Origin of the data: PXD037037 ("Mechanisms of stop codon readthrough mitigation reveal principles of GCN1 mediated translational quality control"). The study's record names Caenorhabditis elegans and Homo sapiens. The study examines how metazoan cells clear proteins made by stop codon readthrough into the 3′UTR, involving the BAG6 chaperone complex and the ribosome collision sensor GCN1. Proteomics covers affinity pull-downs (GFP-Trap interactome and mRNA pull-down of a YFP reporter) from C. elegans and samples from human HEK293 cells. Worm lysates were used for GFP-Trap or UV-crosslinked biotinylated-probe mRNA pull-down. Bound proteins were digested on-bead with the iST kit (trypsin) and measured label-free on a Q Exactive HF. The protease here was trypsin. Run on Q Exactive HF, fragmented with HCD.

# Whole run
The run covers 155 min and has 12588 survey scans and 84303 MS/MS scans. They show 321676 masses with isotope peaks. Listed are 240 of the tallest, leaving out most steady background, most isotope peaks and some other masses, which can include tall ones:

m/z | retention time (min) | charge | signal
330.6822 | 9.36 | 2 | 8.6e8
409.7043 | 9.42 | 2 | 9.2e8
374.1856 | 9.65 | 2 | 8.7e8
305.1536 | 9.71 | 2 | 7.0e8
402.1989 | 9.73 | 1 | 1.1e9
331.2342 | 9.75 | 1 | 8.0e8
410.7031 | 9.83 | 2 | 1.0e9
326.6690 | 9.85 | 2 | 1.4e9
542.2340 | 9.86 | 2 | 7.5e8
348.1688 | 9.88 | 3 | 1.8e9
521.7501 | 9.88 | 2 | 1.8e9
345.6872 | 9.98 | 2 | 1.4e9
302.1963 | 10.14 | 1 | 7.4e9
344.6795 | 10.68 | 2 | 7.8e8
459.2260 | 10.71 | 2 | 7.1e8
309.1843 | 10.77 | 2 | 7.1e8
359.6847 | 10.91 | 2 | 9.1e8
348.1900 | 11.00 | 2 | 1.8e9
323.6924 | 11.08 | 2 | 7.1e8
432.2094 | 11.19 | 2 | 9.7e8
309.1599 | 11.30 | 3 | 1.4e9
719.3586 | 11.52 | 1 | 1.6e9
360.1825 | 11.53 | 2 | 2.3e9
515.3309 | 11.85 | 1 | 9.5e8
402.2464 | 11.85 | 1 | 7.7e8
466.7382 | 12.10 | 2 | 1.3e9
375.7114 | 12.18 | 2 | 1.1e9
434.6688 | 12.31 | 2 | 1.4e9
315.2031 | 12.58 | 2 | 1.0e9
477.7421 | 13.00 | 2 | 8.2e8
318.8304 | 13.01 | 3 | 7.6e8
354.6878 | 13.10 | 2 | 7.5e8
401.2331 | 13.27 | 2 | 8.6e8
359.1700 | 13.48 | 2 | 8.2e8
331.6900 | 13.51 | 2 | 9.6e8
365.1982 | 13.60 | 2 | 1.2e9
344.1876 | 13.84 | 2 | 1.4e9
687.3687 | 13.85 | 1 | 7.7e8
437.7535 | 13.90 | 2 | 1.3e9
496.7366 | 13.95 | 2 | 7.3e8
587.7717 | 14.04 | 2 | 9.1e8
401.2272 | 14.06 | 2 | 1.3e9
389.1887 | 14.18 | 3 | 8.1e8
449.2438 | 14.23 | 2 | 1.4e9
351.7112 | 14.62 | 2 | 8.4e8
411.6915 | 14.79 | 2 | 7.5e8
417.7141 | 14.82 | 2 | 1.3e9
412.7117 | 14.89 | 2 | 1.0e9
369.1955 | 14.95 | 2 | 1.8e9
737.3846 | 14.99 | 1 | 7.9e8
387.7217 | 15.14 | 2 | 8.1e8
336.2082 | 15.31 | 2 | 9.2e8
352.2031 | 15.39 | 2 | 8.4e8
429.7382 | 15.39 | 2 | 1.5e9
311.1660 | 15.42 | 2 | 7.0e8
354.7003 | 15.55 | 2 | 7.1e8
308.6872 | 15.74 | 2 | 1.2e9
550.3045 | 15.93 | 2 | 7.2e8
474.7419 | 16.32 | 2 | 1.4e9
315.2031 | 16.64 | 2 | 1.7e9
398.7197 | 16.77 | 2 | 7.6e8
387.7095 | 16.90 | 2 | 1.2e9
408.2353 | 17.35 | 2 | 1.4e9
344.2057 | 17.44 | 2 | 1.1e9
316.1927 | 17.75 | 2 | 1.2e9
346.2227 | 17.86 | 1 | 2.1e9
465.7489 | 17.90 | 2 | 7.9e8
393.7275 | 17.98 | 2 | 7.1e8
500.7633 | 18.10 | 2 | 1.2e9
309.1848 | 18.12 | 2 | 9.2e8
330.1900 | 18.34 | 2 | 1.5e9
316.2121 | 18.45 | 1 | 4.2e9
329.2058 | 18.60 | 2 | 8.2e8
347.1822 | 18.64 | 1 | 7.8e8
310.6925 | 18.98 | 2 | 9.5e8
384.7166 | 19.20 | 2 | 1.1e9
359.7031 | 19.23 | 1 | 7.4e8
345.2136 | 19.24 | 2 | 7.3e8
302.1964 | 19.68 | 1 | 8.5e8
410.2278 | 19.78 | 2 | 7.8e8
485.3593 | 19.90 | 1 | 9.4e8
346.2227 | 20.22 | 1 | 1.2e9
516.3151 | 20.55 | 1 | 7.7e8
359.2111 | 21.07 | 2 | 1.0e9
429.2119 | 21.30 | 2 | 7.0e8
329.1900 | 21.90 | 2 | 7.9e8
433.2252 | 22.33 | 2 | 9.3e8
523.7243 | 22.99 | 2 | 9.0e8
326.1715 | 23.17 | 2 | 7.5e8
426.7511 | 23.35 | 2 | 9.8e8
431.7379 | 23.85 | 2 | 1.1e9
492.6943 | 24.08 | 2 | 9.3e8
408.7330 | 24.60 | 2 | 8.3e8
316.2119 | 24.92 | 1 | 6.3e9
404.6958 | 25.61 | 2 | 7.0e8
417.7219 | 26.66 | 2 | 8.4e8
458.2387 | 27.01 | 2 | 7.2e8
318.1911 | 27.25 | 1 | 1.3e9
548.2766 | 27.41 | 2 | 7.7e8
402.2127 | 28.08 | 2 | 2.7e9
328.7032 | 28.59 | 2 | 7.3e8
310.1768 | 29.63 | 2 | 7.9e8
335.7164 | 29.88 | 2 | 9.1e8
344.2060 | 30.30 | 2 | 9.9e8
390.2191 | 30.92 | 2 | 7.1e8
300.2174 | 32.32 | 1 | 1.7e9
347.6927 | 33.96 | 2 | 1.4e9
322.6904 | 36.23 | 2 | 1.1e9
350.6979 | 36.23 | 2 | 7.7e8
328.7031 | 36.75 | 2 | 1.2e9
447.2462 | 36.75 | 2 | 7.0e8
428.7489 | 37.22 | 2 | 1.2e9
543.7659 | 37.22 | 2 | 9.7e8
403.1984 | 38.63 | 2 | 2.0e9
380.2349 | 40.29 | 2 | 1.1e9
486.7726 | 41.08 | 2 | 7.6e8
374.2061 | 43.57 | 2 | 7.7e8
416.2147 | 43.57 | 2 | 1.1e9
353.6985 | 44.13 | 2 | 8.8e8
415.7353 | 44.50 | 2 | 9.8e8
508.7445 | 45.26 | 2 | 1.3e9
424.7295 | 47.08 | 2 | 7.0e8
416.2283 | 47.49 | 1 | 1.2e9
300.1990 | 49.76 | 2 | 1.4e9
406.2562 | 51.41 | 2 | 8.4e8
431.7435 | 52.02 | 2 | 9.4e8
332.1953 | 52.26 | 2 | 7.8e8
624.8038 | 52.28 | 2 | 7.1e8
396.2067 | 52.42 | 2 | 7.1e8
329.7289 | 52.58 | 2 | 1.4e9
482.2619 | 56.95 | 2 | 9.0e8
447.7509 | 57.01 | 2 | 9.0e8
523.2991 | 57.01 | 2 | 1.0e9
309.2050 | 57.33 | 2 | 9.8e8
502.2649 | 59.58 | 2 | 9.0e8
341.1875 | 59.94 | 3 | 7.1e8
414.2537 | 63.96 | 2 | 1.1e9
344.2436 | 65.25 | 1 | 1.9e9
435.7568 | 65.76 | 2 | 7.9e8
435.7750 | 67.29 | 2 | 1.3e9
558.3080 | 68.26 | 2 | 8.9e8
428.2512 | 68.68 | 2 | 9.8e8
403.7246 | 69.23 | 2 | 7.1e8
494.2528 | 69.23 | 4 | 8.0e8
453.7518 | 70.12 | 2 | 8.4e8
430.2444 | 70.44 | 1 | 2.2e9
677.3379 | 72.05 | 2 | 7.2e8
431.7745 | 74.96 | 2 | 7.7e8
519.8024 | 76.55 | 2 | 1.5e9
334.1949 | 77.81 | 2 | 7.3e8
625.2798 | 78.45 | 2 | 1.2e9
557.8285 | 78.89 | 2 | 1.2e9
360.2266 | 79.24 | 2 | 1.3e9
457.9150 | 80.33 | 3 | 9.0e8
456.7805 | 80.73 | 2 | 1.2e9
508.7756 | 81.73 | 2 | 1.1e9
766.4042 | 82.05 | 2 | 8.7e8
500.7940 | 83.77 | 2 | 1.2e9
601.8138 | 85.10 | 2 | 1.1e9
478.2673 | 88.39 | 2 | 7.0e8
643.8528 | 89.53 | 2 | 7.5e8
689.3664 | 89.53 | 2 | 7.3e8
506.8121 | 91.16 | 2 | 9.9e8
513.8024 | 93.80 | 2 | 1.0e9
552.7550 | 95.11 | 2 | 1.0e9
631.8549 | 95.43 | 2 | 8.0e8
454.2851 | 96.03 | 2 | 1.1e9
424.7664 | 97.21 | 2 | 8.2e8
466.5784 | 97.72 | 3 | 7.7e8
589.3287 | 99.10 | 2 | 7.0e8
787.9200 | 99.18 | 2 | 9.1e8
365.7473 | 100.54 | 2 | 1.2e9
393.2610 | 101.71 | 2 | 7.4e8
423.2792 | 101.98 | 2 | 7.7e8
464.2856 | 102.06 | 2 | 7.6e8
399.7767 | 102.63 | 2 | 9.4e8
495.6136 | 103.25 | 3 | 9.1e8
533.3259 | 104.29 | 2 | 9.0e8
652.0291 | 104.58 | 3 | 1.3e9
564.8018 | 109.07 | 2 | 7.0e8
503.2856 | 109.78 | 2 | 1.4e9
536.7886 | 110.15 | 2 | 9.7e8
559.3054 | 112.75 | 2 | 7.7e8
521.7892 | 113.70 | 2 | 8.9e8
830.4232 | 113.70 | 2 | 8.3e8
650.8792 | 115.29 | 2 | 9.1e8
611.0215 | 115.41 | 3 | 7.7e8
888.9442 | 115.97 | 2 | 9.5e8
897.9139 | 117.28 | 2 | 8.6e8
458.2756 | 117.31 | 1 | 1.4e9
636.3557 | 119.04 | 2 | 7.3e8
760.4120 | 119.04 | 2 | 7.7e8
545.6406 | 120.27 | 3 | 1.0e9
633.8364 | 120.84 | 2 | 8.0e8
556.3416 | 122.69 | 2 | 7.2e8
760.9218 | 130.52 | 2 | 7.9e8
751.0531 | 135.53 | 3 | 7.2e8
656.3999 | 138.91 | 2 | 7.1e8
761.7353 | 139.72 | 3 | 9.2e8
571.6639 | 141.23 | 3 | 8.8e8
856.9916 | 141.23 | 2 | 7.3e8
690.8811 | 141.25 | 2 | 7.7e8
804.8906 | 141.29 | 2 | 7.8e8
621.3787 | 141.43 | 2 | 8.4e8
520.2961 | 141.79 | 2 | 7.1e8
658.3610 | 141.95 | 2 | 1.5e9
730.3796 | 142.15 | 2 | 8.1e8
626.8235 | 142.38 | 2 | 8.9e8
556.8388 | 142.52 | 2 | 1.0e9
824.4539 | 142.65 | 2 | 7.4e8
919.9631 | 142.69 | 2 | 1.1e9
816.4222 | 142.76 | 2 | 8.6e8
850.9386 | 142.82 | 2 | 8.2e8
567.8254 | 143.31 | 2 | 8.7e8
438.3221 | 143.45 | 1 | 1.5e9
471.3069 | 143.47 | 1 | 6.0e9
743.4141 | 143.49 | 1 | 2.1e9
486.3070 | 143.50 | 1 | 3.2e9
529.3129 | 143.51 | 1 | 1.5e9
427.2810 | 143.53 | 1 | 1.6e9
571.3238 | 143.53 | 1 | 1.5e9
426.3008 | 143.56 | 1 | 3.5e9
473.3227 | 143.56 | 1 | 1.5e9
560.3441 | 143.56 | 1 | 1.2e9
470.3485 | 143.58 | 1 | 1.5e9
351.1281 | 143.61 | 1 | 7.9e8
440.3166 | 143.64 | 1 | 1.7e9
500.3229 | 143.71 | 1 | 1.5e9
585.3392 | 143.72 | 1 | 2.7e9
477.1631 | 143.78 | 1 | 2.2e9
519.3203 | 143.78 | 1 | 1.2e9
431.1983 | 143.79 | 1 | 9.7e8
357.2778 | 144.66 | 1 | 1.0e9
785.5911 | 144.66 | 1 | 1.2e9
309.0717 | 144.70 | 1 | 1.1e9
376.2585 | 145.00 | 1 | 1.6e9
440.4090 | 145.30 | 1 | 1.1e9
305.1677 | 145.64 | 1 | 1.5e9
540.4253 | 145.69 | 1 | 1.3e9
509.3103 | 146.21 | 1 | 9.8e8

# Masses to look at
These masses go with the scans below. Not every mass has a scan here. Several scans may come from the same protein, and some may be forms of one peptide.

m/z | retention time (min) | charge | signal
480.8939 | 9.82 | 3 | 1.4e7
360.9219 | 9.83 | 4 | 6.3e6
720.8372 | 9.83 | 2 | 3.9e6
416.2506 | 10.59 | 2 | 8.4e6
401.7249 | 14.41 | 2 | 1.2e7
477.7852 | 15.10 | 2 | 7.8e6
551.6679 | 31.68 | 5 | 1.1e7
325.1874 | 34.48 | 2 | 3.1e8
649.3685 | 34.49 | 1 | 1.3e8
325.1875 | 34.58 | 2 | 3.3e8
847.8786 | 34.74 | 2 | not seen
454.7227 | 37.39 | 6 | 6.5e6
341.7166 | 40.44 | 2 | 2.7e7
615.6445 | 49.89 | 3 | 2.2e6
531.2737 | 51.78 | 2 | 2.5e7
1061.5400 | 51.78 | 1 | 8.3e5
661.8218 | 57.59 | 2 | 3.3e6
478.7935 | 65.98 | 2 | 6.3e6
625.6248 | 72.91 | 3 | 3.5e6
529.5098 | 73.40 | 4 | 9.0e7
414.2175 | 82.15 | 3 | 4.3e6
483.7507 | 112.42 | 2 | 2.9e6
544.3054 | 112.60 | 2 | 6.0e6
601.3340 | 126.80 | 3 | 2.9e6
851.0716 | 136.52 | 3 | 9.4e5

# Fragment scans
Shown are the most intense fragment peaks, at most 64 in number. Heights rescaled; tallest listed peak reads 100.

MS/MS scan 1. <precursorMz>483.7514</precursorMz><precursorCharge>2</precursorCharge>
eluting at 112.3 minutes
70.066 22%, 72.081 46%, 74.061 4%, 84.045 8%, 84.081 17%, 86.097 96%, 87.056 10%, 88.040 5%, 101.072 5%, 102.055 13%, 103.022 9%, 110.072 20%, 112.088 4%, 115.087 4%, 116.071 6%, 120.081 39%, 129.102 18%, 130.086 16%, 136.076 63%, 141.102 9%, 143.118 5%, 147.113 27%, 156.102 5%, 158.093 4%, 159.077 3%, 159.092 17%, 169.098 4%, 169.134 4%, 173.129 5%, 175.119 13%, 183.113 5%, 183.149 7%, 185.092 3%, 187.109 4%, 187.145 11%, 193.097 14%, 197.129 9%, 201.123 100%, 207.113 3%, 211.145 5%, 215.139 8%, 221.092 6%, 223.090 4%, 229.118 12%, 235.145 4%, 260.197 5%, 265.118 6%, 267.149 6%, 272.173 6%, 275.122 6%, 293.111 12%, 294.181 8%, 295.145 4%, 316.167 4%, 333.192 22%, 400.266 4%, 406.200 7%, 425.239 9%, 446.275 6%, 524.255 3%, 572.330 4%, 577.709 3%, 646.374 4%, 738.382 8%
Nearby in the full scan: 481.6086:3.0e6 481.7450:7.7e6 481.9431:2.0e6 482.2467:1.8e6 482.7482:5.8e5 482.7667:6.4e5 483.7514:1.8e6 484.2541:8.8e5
Annotated peaks:
- 147.113: y1+
- 333.192: y2+
- 446.275: y3+
- 738.382: y5+
- 229.118: b2+
- 129.102: y1-H2O+
- 130.086: y1-NH3+
- 316.167: y2-NH3+
- 88.040: a1+
- 201.123: a2+
- 265.118: internal EY-CO
- 293.111: internal EY
- 406.200: internal IEY
- 84.045: Imm-E-H2O
- 84.081: Imm-K-NH3
- 86.097: Imm-L/I
- 102.055: Imm-E
- 136.076: Imm-Y
- 159.092: Imm-W
Peptide candidates:
1. DIEYLWK [0.80]
2. DLEYLWK [0.05]
I/L variants: identical fragment masses.
From: Glutamate-gated chloride channel alpha (glc-1, G5EBR3)

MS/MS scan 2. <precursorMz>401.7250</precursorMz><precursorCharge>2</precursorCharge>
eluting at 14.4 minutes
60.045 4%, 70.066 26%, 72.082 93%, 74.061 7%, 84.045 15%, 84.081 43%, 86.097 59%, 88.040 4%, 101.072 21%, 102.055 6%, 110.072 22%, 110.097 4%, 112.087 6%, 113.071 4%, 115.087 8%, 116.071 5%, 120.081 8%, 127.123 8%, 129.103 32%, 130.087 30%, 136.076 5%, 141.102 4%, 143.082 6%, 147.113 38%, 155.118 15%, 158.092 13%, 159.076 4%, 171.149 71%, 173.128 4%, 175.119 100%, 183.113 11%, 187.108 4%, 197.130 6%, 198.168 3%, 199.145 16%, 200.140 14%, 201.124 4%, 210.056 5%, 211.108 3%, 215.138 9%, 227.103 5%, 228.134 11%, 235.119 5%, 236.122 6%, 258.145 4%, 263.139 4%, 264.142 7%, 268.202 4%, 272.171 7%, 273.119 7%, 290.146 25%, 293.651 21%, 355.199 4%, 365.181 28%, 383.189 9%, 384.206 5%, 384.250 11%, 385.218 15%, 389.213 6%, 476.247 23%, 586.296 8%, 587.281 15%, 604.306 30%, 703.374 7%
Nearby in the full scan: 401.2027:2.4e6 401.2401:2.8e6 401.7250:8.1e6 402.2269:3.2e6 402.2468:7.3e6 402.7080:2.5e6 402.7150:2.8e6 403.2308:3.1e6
Annotated peaks:
- 175.119: y1+
- 290.146: y2+
- 389.213: y3+
- 476.247: y4+
- 604.306: y5+
- 703.374: y6+
- 199.145: b2+
- 158.092: y1-NH3+
- 273.119: y2-NH3+
- 586.296: y5-H2O+
- 587.281: y5-NH3+
- 293.651: y5-H2O++
- 171.149: a2+
- 187.108: internal SV
- 200.140: internal VQ-CO
- 228.134: internal VQ
- 60.045: Imm-S
- 72.082: Imm-V
- 84.045: Imm-Q-NH3
- 101.072: Imm-Q
- 112.087: Imm-R-NH3
Peptide candidates:
1. VVQSVN(+0.98)R [0.99]
From: Large ribosomal subunit protein uL2 (rpl-8, Q9XVF7)

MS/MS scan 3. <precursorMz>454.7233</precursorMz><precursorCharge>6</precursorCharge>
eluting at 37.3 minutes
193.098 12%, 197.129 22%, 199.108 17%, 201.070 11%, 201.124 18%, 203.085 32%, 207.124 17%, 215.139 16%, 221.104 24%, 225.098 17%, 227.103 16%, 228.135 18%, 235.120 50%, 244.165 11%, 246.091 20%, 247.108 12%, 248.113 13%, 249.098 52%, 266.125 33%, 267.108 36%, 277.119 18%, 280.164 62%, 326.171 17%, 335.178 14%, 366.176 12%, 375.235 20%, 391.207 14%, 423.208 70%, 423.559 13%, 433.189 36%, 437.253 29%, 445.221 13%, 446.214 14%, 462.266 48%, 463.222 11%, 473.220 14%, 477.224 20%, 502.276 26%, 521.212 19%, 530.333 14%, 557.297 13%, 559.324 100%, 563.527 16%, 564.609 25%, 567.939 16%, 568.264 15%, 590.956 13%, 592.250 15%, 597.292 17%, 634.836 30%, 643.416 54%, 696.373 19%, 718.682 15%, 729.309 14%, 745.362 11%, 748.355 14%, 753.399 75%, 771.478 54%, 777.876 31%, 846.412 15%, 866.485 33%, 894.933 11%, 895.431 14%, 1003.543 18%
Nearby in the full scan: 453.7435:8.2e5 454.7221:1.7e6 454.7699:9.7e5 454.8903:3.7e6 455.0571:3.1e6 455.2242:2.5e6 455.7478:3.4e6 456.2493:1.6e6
Annotated peaks:
- 375.235: y3+
- 462.266: y4+
- 559.324: y5+
- 280.164: y5++
- 696.373: y6+
- 753.399: y7+
- 866.485: y8+
- 1003.543: y9+
- 502.276: y9++
- 634.836: y11++
- 423.559: y11+++
- 777.876: y15++
- 846.412: y16++
- 564.609: y16+++
- 894.933: y17++
- 718.682: y20+++
- 228.135: b3+
- 473.220: b5+
- 557.297: y10-H2O++
- 445.221: a5+
- 326.171: internal PVE
- 366.176: internal VEH
- 521.212: internal PHGGGN(+0.98)
- 895.431: y17++ iso1
Peptide candidates:
1. GVAMNPVEHPHGGGN(+0.98)HQHIGHPSTVR [0.90]
From: Large ribosomal subunit protein uL2 (rpl-8, Q9XVF7)

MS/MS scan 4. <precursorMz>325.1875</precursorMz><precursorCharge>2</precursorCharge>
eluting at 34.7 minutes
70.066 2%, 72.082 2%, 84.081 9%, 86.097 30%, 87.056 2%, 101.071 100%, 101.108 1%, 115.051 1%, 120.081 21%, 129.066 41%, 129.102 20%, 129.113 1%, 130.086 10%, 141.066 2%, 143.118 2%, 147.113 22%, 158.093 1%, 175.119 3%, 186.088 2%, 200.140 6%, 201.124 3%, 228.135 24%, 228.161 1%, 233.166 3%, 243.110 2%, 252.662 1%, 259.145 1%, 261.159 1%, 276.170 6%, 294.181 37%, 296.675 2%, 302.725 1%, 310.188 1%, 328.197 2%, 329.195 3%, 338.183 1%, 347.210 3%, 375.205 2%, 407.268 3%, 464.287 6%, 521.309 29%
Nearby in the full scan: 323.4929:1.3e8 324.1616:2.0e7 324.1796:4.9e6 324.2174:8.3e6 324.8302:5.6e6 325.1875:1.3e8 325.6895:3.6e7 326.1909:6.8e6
Annotated peaks:
- 147.113: y1+
- 294.181: y2+
- 407.268: y3+
- 464.287: y4+
- 521.309: y5+
- 261.159: y5++
- 296.675: y6++
- 129.066: b2+
- 186.088: b3+
- 243.110: b4+
- 129.102: y1-H2O+
- 130.086: y1-NH3+
- 276.170: y2-H2O+
- 338.183: b5-H2O+
- 101.071: a2+
- 158.093: a3+
- 87.056: internal GG-CO
- 115.051: internal GG
- 228.135: internal GGI
- 375.205: internal GGIF
- 84.081: Imm-K-NH3
- 86.097: Imm-L/I
- 101.108: Imm-K
- 120.081: Imm-F
Peptide candidates:
1. GAGGIFK [0.95]
From: Large ribosomal subunit protein uL2 (rpl-8, Q9XVF7)

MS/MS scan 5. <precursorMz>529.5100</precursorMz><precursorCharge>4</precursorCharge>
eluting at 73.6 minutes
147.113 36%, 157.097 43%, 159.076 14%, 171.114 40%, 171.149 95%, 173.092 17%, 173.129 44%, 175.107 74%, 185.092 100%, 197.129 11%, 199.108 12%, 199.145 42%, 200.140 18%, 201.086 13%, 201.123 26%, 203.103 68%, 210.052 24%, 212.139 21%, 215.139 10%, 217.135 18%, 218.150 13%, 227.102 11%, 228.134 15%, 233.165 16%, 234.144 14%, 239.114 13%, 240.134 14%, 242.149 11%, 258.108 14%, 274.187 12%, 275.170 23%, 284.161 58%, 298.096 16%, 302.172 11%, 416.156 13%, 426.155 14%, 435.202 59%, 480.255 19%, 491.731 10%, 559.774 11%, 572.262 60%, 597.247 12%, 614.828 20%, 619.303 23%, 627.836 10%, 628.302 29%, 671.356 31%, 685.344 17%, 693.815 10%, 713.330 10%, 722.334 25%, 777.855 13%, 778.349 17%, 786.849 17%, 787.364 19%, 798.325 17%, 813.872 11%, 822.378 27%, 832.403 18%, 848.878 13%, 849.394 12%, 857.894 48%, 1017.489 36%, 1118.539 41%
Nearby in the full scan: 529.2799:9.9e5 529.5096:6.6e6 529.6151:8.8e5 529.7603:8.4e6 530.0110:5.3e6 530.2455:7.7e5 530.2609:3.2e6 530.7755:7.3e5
Annotated peaks:
- 147.113: y1+
- 218.150: y2+
- 275.170: y3+
- 435.202: y4+
- 572.262: y5+
- 685.344: y6+
- 832.403: y7+
- 1017.489: y9+
- 1118.539: y10+
- 559.774: y10++
- 628.302: y11++
- 693.815: y12++
- 722.334: y13++
- 786.849: y14++
- 822.378: y15++
- 857.894: y16++
- 203.103: b2+
- 302.172: b3+
- 200.140: y2-H2O+
- 201.123: y2-NH3+
- 619.303: y11-H2O++
- 713.330: y13-H2O++
- 777.855: y14-H2O++
- 778.349: y14-NH3++
- 813.872: y15-NH3++
- 848.878: y16-H2O++
- 849.394: y16-NH3++
- 185.092: b2-H2O+
- 284.161: b3-H2O+
- 175.107: a2+
- 159.076: internal TG
- 171.114: internal VA
- 171.149: internal VV-CO
- 173.092: internal AE-CO
- 199.145: internal VV
- 201.086: internal AE
- 239.114: internal HT
- 242.149: internal VAA
- 258.108: internal AEG
- 298.096: internal HC(+57.02)
- 426.155: internal HC(+57.02)GA
Peptide candidates:
1. TTVVAAEGMHTGQFIHC(+57.02)GAK [0.99]
From: Large ribosomal subunit protein uL2 (rpl-8, Q9XVF7)

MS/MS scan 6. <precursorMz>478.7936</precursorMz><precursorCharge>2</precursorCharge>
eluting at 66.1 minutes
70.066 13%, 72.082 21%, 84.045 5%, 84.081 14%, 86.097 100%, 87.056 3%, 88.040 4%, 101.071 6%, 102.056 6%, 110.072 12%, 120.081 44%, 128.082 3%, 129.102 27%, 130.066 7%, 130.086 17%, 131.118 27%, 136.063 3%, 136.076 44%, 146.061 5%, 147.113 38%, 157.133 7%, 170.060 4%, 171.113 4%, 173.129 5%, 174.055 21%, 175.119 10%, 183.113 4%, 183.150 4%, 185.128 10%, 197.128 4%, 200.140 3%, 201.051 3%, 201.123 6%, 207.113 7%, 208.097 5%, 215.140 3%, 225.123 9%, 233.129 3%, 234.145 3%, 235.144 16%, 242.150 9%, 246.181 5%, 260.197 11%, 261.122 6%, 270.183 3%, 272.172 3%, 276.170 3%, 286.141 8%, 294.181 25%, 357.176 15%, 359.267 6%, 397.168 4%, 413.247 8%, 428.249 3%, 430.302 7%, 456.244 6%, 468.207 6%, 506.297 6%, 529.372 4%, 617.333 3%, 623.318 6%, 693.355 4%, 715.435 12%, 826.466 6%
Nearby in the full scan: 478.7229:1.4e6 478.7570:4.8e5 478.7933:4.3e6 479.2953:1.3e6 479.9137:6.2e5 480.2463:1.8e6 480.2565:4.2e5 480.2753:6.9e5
Annotated peaks:
- 147.113: y1+
- 260.197: y2+
- 359.267: y3+
- 430.302: y4+
- 529.372: y5+
- 715.435: y7+
- 242.150: b2+
- 129.102: y1-H2O+
- 130.086: y1-NH3+
- 826.466: y8-NH3+
- 413.247: y8-H2O++
- 225.123: b2-NH3+
- 270.183: internal VAV
- 286.141: internal GEV
- 357.176: internal GEVA
- 72.082: Imm-V
- 84.045: Imm-E-H2O
- 84.081: Imm-K-NH3
- 86.097: Imm-L/I
- 101.071: Imm-Q
- 102.056: Imm-E
Peptide candidates:
1. LQGEVAVLK [0.99]
From: VPS37 C-terminal domain-containing protein (vps-37, O44158)

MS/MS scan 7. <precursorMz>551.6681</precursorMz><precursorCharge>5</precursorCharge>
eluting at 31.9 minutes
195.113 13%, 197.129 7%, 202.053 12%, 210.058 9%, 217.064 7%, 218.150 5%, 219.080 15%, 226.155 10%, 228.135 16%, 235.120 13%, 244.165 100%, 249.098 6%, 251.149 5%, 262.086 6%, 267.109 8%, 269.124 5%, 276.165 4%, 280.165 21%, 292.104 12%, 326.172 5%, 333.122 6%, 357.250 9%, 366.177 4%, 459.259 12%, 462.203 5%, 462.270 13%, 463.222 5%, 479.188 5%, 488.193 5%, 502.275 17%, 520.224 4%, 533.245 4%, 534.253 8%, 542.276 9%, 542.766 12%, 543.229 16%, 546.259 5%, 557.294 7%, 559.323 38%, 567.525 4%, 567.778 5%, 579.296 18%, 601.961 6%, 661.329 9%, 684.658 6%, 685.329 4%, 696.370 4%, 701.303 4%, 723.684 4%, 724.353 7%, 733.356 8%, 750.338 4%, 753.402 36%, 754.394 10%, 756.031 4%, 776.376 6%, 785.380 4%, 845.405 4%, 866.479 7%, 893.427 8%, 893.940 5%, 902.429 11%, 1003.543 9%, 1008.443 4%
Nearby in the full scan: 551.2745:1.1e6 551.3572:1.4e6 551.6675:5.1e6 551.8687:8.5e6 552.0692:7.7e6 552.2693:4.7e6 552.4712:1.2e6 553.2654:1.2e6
Annotated peaks: none
Peptide candidates: none found

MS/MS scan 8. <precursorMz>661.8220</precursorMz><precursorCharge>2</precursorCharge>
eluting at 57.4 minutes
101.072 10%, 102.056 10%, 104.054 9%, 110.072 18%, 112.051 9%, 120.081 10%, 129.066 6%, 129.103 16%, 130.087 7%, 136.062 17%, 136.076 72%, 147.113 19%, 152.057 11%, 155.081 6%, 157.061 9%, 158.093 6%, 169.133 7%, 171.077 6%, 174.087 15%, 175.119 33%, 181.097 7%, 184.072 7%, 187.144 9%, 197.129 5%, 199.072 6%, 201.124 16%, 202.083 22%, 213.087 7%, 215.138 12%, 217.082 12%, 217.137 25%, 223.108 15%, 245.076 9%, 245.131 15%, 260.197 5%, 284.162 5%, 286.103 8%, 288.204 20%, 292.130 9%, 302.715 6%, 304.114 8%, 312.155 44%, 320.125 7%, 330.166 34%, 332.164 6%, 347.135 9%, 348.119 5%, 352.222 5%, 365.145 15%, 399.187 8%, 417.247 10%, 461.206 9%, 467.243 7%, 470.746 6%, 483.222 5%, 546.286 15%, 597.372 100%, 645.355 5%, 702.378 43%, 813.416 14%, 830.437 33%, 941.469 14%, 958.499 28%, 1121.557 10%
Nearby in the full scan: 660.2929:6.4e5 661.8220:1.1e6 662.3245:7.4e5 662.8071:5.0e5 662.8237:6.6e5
Annotated peaks:
- 175.119: y1+
- 288.204: y2+
- 417.247: y3+
- 546.286: y4+
- 645.355: y5+
- 702.378: y6+
- 830.437: y7+
- 958.499: y8+
- 1121.557: y9+
- 202.083: b2+
- 365.145: b3+
- 158.093: y1-NH3+
- 813.416: y7-NH3+
- 941.469: y8-NH3+
- 470.746: y8-H2O++
- 184.072: b2-H2O+
- 347.135: b3-H2O+
- 348.119: b3-NH3+
- 174.087: a2+
- 292.130: internal YQ
- 101.072: Imm-Q
- 102.056: Imm-E
- 136.076: Imm-Y
Peptide candidates:
1. NSYQQGVEELR [0.99]
From: Regulation of longevity by E3 ubiquitin-protein ligase (rle-1, O45962)

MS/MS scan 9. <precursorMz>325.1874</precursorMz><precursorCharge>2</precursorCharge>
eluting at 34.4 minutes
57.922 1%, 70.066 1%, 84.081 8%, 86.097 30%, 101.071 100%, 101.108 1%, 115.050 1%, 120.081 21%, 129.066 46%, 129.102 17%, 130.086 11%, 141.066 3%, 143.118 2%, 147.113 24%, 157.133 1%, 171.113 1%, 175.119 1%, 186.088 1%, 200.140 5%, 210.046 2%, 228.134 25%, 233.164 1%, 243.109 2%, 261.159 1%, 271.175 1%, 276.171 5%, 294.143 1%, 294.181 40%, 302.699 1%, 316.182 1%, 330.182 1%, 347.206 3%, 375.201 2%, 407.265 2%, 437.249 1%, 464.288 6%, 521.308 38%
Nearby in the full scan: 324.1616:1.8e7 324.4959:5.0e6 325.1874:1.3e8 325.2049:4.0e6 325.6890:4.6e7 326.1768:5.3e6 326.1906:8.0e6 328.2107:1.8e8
The same precursor as scan 4 and at about the same time. Recurring here: that scan's b3+, b4+, y1+, y2+, y3+, y4+, y5+ and y5++.
Annotated peaks:
- 147.113: y1+
- 294.181: y2+
- 407.265: y3+
- 464.288: y4+
- 521.308: y5+
- 261.159: y5++
- 129.066: b2+
- 186.088: b3+
- 243.109: b4+
- 129.102: y1-H2O+
- 130.086: y1-NH3+
- 276.171: y2-H2O+
- 101.071: a2+
- 316.182: parent-H2O++
- 115.050: internal GG
- 143.118: internal GI-CO
- 171.113: internal GI
- 228.134: internal GGI
- 375.201: internal GGIF
- 84.081: Imm-K-NH3
- 86.097: Imm-L/I
- 101.108: Imm-K
- 120.081: Imm-F
Peptide candidates:
1. GAGGIFK [0.85]
From: Large ribosomal subunit protein uL2 (rpl-8, Q9XVF7)

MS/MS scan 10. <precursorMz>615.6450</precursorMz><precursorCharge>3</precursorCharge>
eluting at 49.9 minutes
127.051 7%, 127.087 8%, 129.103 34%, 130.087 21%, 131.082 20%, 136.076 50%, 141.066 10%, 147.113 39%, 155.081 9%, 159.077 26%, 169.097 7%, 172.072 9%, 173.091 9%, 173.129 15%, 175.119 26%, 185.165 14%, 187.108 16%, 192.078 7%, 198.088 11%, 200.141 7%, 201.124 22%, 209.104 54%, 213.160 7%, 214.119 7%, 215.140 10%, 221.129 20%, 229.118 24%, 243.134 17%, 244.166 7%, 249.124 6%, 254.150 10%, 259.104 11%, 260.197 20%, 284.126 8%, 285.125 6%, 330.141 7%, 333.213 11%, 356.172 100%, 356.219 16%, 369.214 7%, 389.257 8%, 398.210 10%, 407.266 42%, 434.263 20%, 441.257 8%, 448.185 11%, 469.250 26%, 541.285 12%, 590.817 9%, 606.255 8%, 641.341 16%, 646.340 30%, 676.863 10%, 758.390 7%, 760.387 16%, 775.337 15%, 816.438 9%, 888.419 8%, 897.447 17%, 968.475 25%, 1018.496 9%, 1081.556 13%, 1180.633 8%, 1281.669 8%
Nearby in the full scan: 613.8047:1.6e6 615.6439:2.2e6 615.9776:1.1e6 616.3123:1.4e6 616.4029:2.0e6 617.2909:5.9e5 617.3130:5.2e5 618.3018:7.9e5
Annotated peaks:
- 147.113: y1+
- 333.213: y2+
- 434.263: y3+
- 646.340: y5+
- 760.387: y6+
- 897.447: y7+
- 968.475: y8+
- 1081.556: y9+
- 541.285: y9++
- 1180.633: y10+
- 590.817: y10++
- 1281.669: y11+
- 641.341: y11++
- 676.863: y12++
- 758.390: y13++
- 159.077: b2+
- 330.141: b4+
- 129.103: y1-H2O+
- 130.087: y1-NH3+
- 141.066: b2-H2O+
- 198.088: b3-H2O+
- 131.082: a2+
- 259.104: internal SGN
- 136.076: Imm-Y
Peptide candidates:
1. ASGNYATVIAHNPDTK(+58.01)K [0.75]
From: Large ribosomal subunit protein uL2 (rpl-8, Q9XVF7), if the peptide is right

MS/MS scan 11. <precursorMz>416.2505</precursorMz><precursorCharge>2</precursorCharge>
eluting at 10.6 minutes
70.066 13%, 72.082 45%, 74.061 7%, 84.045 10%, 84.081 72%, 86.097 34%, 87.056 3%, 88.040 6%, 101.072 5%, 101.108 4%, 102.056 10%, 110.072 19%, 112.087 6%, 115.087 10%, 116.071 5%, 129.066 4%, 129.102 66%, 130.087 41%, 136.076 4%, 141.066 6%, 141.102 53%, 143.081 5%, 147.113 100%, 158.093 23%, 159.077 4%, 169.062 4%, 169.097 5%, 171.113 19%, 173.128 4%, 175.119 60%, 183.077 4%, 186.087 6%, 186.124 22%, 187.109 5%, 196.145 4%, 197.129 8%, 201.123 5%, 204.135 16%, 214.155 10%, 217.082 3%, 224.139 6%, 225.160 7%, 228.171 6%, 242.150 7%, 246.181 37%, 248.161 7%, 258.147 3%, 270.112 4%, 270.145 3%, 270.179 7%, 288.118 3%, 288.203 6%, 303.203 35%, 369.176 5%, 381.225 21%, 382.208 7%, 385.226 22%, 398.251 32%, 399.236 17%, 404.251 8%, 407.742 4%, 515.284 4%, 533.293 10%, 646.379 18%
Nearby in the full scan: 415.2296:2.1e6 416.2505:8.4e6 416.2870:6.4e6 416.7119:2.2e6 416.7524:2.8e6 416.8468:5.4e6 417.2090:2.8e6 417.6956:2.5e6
Annotated peaks:
- 147.113: y1+
- 246.181: y2+
- 258.147: b2+
- 515.284: b4+
- 129.102: y1-H2O+
- 130.087: y1-NH3+
- 228.171: y2-H2O+
- 101.108: a1+
- 407.742: parent-NH3++
- 72.082: Imm-V
- 84.045: Imm-E-H2O
- 84.081: Imm-K-NH3
- 102.056: Imm-E
Peptide candidates:
1. KEKEAVK [0.40]
2. GKIEVASK [0.20]
More than one peptide fits the precursor and some of the fragments.
From: Translational repressor ifet-1 (ifet-1, Q20898), if the peptide is right

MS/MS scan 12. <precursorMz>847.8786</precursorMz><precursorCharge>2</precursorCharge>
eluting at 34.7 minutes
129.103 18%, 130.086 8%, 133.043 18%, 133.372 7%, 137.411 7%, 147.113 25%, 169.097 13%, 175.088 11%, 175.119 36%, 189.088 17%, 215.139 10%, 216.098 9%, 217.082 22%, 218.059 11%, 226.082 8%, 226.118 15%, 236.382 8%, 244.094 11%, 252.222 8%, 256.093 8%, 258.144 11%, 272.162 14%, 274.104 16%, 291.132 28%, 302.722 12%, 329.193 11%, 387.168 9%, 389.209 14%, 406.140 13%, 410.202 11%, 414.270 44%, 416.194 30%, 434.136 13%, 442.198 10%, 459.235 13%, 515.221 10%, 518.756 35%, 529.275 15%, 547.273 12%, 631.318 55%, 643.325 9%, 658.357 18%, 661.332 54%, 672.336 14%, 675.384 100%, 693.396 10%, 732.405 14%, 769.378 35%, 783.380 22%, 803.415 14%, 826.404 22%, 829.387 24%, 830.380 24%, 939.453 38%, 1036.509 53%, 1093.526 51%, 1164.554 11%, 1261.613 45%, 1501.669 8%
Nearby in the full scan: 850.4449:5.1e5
Annotated peaks:
- 147.113: y1+
- 389.209: y4+
- 672.336: y7+
- 769.378: y8+
- 826.404: y9+
- 939.453: y10+
- 1036.509: y11+
- 518.756: y11++
- 1093.526: y12+
- 547.273: y12++
- 1164.554: y13+
- 1261.613: y14+
- 631.318: y14++
- 217.082: b2+
- 274.104: b3+
- 434.136: b4+
- 129.103: y1-H2O+
- 130.086: y1-NH3+
- 258.144: y2-NH3+
- 256.093: b3-H2O+
- 189.088: a2+
- 406.140: a4+
- 169.097: internal PA
- 218.059: internal GC(+57.02)
- 226.082: internal GEG-H2O
- 226.118: internal PAG
- 244.094: internal GEG
- 133.043: Imm-C(cam)
Peptide candidates:
1. SEGC(+57.02)PAGPP(+15.99)GPPGEGGQK [0.75]
From: Cuticle collagen 19 (col-19, P18835), if the peptide is right

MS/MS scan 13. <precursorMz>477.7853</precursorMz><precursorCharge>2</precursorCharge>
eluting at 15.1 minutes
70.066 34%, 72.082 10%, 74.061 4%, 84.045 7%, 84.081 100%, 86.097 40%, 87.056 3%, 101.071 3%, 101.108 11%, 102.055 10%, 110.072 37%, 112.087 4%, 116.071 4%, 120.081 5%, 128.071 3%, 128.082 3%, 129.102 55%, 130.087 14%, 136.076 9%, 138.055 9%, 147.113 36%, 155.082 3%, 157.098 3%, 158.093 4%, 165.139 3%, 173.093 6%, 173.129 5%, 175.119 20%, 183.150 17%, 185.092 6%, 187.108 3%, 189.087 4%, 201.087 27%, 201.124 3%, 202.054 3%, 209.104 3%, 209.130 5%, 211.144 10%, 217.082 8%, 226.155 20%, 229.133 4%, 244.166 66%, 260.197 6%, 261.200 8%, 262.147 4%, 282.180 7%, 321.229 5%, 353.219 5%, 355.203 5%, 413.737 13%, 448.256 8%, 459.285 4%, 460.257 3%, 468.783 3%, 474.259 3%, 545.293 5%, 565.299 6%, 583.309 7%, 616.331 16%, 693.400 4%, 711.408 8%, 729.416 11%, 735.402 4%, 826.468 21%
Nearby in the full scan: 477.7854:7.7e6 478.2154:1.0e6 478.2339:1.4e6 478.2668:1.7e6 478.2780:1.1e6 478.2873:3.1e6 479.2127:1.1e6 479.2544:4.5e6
Annotated peaks:
- 147.113: y1+
- 244.166: y2+
- 474.259: y4+
- 545.293: y5+
- 616.331: y6+
- 729.416: y7+
- 826.468: y8+
- 413.737: y8++
- 226.155: b2+
- 711.408: b7+
- 129.102: y1-H2O+
- 130.087: y1-NH3+
- 209.130: b2-NH3+
- 321.229: b3-H2O+
- 693.400: b7-H2O+
- 101.108: a1+
- 468.783: parent-H2O++
- 155.082: internal AT-H2O
- 173.093: internal AT
- 183.150: internal PL-CO
- 211.144: internal PL
- 282.180: internal PLA
- 353.219: internal PLAA
- 583.309: internal PLAATE
- 70.066: Imm-P
- 74.061: Imm-T
- 84.045: Imm-E-H2O
- 84.081: Imm-K-NH3
- 86.097: Imm-L/I
- 102.055: Imm-E
Peptide candidates:
1. KPLAATEPK [0.99]
From: UAA transporter (hut-1, Q9BHL2)

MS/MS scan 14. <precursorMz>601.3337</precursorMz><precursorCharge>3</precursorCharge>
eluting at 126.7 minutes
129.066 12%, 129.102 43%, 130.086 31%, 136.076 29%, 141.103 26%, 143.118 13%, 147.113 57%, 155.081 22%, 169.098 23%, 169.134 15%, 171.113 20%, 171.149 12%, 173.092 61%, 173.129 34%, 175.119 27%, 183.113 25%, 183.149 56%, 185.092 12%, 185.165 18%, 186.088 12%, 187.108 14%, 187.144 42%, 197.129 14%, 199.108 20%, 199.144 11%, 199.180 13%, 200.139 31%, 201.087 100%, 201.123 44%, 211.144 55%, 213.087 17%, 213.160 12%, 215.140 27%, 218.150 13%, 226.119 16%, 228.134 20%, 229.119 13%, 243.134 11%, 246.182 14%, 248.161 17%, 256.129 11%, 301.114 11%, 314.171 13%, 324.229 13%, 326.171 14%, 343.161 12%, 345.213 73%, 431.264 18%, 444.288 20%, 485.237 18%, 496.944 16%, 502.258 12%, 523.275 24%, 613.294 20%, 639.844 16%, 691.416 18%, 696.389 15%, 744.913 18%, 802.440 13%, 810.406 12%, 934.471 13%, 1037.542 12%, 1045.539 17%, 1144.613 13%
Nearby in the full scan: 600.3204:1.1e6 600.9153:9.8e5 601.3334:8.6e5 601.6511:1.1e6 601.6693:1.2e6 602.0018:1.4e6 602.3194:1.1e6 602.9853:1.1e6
Annotated peaks:
- 147.113: y1+
- 248.161: y2+
- 345.213: y3+
- 810.406: y7+
- 1037.542: y9+
- 639.844: y11++
- 696.389: y12++
- 744.913: y13++
- 496.944: y13+++
- 201.087: b2+
- 314.171: b3+
- 129.102: y1-H2O+
- 130.086: y1-NH3+
- 173.092: a2+
- 324.229: internal IPL
Peptide candidates:
1. AEIPLLQNLHNDVPTK [0.99]
From: Glutamate-gated chloride channel alpha (glc-1, G5EBR3)

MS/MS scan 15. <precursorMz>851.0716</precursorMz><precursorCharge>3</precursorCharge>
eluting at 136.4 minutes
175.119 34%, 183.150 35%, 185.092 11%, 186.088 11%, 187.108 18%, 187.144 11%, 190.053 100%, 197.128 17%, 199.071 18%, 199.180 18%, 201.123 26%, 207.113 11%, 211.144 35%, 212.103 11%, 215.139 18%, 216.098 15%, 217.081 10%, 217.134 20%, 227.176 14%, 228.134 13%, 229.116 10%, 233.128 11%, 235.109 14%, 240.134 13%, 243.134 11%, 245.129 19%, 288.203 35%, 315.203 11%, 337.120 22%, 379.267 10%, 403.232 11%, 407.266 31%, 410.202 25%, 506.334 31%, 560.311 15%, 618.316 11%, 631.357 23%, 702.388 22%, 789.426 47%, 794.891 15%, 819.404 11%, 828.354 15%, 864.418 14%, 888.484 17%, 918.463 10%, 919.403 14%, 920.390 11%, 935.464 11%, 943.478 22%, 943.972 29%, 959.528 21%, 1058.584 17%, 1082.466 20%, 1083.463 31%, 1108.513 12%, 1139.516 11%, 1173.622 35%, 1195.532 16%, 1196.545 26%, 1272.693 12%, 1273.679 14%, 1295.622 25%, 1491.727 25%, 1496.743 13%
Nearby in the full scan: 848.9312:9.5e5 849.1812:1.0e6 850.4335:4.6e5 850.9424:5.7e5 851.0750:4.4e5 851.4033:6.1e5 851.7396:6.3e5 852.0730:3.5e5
Annotated peaks:
- 175.119: y1+
- 288.203: y2+
- 560.311: y5+
- 631.357: y6+
- 702.388: y7+
- 789.426: y8+
- 888.484: y9+
- 959.528: y10+
- 1058.584: y11+
- 1173.622: y12+
- 1272.693: y13+
- 943.478: y18++
- 190.053: b1+
- 337.120: b2+
- 943.972: y18++ iso1
Peptide candidates:
1. (+42.01)-M(+15.99)FSQNPYESHVDVAVSAASANLR [0.99]
From: VPS37 C-terminal domain-containing protein (vps-37, O44158)

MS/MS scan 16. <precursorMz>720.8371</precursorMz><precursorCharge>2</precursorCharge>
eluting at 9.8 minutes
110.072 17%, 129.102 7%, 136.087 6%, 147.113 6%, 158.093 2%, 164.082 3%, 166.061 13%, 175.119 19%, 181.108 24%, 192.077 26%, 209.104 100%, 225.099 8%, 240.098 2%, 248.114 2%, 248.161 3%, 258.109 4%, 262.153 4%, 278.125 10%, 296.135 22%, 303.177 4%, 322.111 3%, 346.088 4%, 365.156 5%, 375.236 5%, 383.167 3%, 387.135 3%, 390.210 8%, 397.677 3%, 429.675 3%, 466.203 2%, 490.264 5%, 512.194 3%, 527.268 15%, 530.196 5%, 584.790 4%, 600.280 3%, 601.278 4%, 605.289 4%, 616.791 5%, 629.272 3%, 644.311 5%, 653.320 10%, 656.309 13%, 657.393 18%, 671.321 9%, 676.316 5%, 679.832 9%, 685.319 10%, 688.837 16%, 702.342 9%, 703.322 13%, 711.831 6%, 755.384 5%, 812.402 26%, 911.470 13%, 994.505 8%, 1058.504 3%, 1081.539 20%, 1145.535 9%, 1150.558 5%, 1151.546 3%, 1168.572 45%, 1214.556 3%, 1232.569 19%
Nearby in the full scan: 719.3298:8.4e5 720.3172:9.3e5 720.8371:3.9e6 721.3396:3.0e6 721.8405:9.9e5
Annotated peaks:
- 175.119: y1+
- 303.177: y2+
- 390.210: y3+
- 527.268: y4+
- 656.309: y5+
- 755.384: y6+
- 812.402: y7+
- 911.470: y8+
- 1058.504: y9+
- 1145.535: y10+
- 1232.569: y11+
- 616.791: y11++
- 685.319: y12++
- 209.104: b2+
- 296.135: b3+
- 383.167: b4+
- 629.272: b6+
- 158.093: y1-NH3+
- 994.505: y9-CH4SO+
- 1081.539: y10-CH4SO+
- 1168.572: y11-CH4SO+
- 1214.556: y11-H2O+
- 584.790: y11-CH4SO++
- 653.320: y12-CH4SO++
- 676.316: y12-H2O++
- 278.125: b3-H2O+
- 365.156: b4-H2O+
- 466.203: b5-CH4SO+
- 512.194: b5-H2O+
- 181.108: a2+
- 601.278: a6+
- 688.837: parent-CH4SO++
- 711.831: parent-H2O++
- 225.099: internal HS
- 110.072: Imm-H
Peptide candidates:
1. AHSSM(+15.99)VGVEHSQR [0.99]
From: Probable phosphoglycerate kinase (pgk-1, P91427)

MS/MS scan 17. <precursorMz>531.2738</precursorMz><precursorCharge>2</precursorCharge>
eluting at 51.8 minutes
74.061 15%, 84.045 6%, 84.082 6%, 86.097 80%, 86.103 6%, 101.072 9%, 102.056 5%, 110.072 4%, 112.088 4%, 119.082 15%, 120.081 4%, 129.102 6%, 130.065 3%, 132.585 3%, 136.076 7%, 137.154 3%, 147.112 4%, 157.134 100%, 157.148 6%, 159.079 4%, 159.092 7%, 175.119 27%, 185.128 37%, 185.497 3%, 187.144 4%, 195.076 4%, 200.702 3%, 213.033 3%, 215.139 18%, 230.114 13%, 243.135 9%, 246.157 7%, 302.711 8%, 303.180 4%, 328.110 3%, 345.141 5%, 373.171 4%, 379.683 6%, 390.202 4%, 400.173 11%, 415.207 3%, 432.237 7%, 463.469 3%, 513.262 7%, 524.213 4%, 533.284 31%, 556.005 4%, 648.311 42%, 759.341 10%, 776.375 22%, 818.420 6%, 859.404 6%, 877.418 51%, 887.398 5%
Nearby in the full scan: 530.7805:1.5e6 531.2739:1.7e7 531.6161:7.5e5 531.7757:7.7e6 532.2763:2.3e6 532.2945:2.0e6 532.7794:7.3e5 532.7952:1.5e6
Annotated peaks:
- 175.119: y1+
- 246.157: y2+
- 432.237: y3+
- 533.284: y4+
- 648.311: y5+
- 776.375: y6+
- 877.418: y7+
- 185.128: b2+
- 415.207: y3-NH3+
- 759.341: y6-NH3+
- 379.683: y6-H2O++
- 859.404: y7-H2O+
- 157.134: a2+
- 187.144: internal IT-CO
- 215.139: internal IT
- 230.114: internal TQ
- 345.141: internal TQD
- 74.061: Imm-T
- 84.045: Imm-Q-NH3
- 86.097: Imm-L/I
- 101.072: Imm-Q
- 112.088: Imm-R-NH3
- 159.092: Imm-W
Peptide candidates:
1. AITQDTWAR [0.99]
From: Cuticle collagen 19 (col-19, P18835)

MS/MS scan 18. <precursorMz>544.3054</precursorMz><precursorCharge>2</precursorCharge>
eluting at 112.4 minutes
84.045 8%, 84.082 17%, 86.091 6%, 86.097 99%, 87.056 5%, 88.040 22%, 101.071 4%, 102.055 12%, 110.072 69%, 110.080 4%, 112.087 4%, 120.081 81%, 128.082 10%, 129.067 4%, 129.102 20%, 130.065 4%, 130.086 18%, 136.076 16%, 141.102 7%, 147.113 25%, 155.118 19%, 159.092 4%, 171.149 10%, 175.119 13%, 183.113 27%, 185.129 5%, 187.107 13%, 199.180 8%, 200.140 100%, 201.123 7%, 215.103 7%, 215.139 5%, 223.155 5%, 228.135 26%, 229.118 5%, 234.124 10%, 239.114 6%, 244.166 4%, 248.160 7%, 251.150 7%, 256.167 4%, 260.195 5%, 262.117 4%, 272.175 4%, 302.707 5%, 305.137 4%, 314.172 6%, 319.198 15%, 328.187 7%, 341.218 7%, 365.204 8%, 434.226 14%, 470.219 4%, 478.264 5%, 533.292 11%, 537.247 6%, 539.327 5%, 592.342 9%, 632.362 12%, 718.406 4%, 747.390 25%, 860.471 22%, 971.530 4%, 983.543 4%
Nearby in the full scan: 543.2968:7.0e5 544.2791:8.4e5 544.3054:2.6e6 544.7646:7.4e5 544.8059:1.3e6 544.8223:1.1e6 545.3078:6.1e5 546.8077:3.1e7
Annotated peaks:
- 147.113: y1+
- 248.160: y2+
- 319.198: y3+
- 434.226: y4+
- 533.292: y5+
- 632.362: y6+
- 747.390: y7+
- 860.471: y8+
- 228.135: b2+
- 341.218: b3+
- 129.102: y1-H2O+
- 130.086: y1-NH3+
- 87.056: a1+
- 200.140: a2+
- 187.107: internal DV-CO
- 201.123: internal LD-CO
- 215.103: internal DV
- 229.118: internal LD
- 314.172: internal DVV
- 328.187: internal LDV
- 84.082: Imm-K-NH3
- 86.097: Imm-L/I
- 88.040: Imm-D
Peptide candidates:
1. NLLDVVDATK [0.99]
From: MRH domain-containing protein (CELE_F48E8.4, Q09396)

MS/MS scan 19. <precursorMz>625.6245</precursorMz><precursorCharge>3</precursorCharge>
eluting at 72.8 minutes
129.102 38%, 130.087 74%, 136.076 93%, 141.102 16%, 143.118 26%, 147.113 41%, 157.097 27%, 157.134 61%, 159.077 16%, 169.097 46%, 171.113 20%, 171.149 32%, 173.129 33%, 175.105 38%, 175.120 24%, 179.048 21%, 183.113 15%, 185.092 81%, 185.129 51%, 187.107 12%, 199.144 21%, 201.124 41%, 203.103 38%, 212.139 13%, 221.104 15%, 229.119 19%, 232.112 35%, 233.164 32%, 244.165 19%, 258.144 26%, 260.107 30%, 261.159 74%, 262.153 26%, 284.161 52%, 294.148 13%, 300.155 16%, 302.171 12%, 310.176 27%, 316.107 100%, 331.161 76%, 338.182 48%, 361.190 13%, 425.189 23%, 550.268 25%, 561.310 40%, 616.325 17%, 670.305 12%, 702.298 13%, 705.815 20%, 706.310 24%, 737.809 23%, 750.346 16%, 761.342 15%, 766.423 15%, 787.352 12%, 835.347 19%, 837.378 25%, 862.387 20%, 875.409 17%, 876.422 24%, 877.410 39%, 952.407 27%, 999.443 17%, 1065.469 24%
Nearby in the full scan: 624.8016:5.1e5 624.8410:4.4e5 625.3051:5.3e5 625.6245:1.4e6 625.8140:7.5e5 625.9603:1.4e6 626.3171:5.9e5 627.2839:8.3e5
Against scan 5, this peptide measures about 240.16 Da lighter. Shared peaks include scan 5's b2+ and b3+. Shifted by that mass, divided by the ion's charge: scan 5's y15++ to 702.298 (y12++ here), y16++ to 737.809 (y13++ here).
Annotated peaks:
- 179.048: y1+
- 316.107: y2+
- 761.342: y6+
- 862.387: y7+
- 999.443: y8+
- 702.298: y12++
- 737.809: y13++
- 787.352: y14++
- 203.103: b2+
- 302.171: b3+
- 876.422: b9+
- 705.815: y13-CH4SO++
- 185.092: b2-H2O+
- 284.161: b3-H2O+
- 175.105: a2+
Peptide candidates:
1. TTVVAAEGM(+15.99)HTGQFIHC(+57.02) [0.99]
From: Large ribosomal subunit protein uL2 (rpl-8, Q9XVF7)

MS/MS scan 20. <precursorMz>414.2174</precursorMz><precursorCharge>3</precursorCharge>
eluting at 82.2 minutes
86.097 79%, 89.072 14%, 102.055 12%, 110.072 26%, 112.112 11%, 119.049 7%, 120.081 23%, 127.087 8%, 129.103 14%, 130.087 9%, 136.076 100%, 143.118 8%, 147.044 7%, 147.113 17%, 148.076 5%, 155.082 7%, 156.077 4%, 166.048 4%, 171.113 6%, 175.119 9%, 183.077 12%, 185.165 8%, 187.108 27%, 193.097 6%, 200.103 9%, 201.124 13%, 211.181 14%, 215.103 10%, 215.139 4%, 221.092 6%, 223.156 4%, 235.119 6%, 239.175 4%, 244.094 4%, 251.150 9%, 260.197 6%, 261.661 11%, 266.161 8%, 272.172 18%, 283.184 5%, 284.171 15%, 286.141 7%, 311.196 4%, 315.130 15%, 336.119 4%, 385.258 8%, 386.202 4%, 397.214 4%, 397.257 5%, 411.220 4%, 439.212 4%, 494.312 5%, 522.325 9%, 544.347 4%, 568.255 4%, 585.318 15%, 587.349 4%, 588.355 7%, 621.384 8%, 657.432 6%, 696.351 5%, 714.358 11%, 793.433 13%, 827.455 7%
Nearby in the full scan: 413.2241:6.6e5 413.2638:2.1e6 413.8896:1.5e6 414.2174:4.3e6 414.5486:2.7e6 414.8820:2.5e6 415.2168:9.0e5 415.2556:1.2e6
Annotated peaks:
- 147.113: y1+
- 284.171: y2+
- 397.257: y3+
- 585.318: y5+
- 714.358: y6+
- 200.103: b2+
- 315.130: b3+
- 129.103: y1-H2O+
- 130.087: y1-NH3+
- 266.161: y2-H2O+
- 696.351: y6-H2O+
- 183.077: b2-NH3+
- 439.212: internal GMLH
- 86.097: Imm-L/I
- 102.055: Imm-E
- 110.072: Imm-H
Peptide candidates:
1. AQDVIEGMLHK [0.99]
From: MRH domain-containing protein (CELE_F48E8.4, Q09396)
Further peaks fit a co-eluting peptide: YGDIGDVHIPR [z=3] - y1+ 175.119, b2+ 221.092, y2+ 272.172, b3+ 336.119, y3+ 385.258, y5+ 621.384, y7+ 793.433

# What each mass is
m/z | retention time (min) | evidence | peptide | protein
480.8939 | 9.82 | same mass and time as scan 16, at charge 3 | AHSSM(+15.99)VGVEHSQR | pgk-1
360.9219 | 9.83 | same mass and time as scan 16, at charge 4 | AHSSM(+15.99)VGVEHSQR | pgk-1
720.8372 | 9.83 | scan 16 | AHSSM(+15.99)VGVEHSQR | pgk-1
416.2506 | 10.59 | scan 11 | KEKEAVK (only a guess) | ifet-1, if the peptide is right
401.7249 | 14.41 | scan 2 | VVQSVN(+0.98)R | rpl-8
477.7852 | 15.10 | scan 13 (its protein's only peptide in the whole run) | KPLAATEPK | hut-1 (rests on one peptide)
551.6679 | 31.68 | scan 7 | not assigned | -
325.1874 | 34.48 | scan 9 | GAGGIFK | rpl-8
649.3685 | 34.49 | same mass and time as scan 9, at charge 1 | GAGGIFK | rpl-8
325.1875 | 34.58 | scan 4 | GAGGIFK | rpl-8
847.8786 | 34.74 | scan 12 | SEGC(+57.02)PAGPP(+15.99)GPPGEGGQK (uncertain) | col-19, if the peptide is right
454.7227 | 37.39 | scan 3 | GVAMNPVEHPHGGGN(+0.98)HQHIGHPSTVR | rpl-8
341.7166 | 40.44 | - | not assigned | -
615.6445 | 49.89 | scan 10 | ASGNYATVIAHNPDTK(+58.01)K (uncertain) | rpl-8, if the peptide is right
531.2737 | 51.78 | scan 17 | AITQDTWAR | col-19
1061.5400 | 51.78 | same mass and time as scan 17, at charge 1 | AITQDTWAR | col-19
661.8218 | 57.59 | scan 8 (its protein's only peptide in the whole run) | NSYQQGVEELR | rle-1 (rests on one peptide)
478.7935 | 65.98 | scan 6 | LQGEVAVLK | vps-37
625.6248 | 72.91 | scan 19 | TTVVAAEGM(+15.99)HTGQFIHC(+57.02) | rpl-8
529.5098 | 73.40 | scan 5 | TTVVAAEGMHTGQFIHC(+57.02)GAK | rpl-8
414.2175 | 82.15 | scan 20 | AQDVIEGMLHK | MRH domain-containing protein (Q09396)
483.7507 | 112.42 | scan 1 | DIEYLWK (I or L uncertain) | glc-1
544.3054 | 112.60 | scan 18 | NLLDVVDATK | MRH domain-containing protein (Q09396)
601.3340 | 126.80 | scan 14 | AEIPLLQNLHNDVPTK | glc-1
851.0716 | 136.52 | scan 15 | (+42.01)-M(+15.99)FSQNPYESHVDVAVSAASANLR | vps-37

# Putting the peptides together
- Scans 1 and 14: 2 peptides of Glutamate-gated chloride channel alpha (glc-1, G5EBR3). These scans cover residues 218-224 and 378-393 of its 461 residues.
- Scans 2, 3, 4, 5, 9 and 19: 5 peptides of Large ribosomal subunit protein uL2 (rpl-8, Q9XVF7). These scans cover residues 11-17, 74-93, 157-163 and 201-226 of its 260 residues. Scan 10 may belong here too.
- Scans 6 and 15: 2 peptides of VPS37 C-terminal domain-containing protein (vps-37, O44158). These scans cover residues 1-23 and 95-103 of its 234 residues.
- Scans 18 and 20: 2 peptides of MRH domain-containing protein (CELE_F48E8.4, Q09396). These scans cover residues 497-507 and 867-876 of its 905 residues.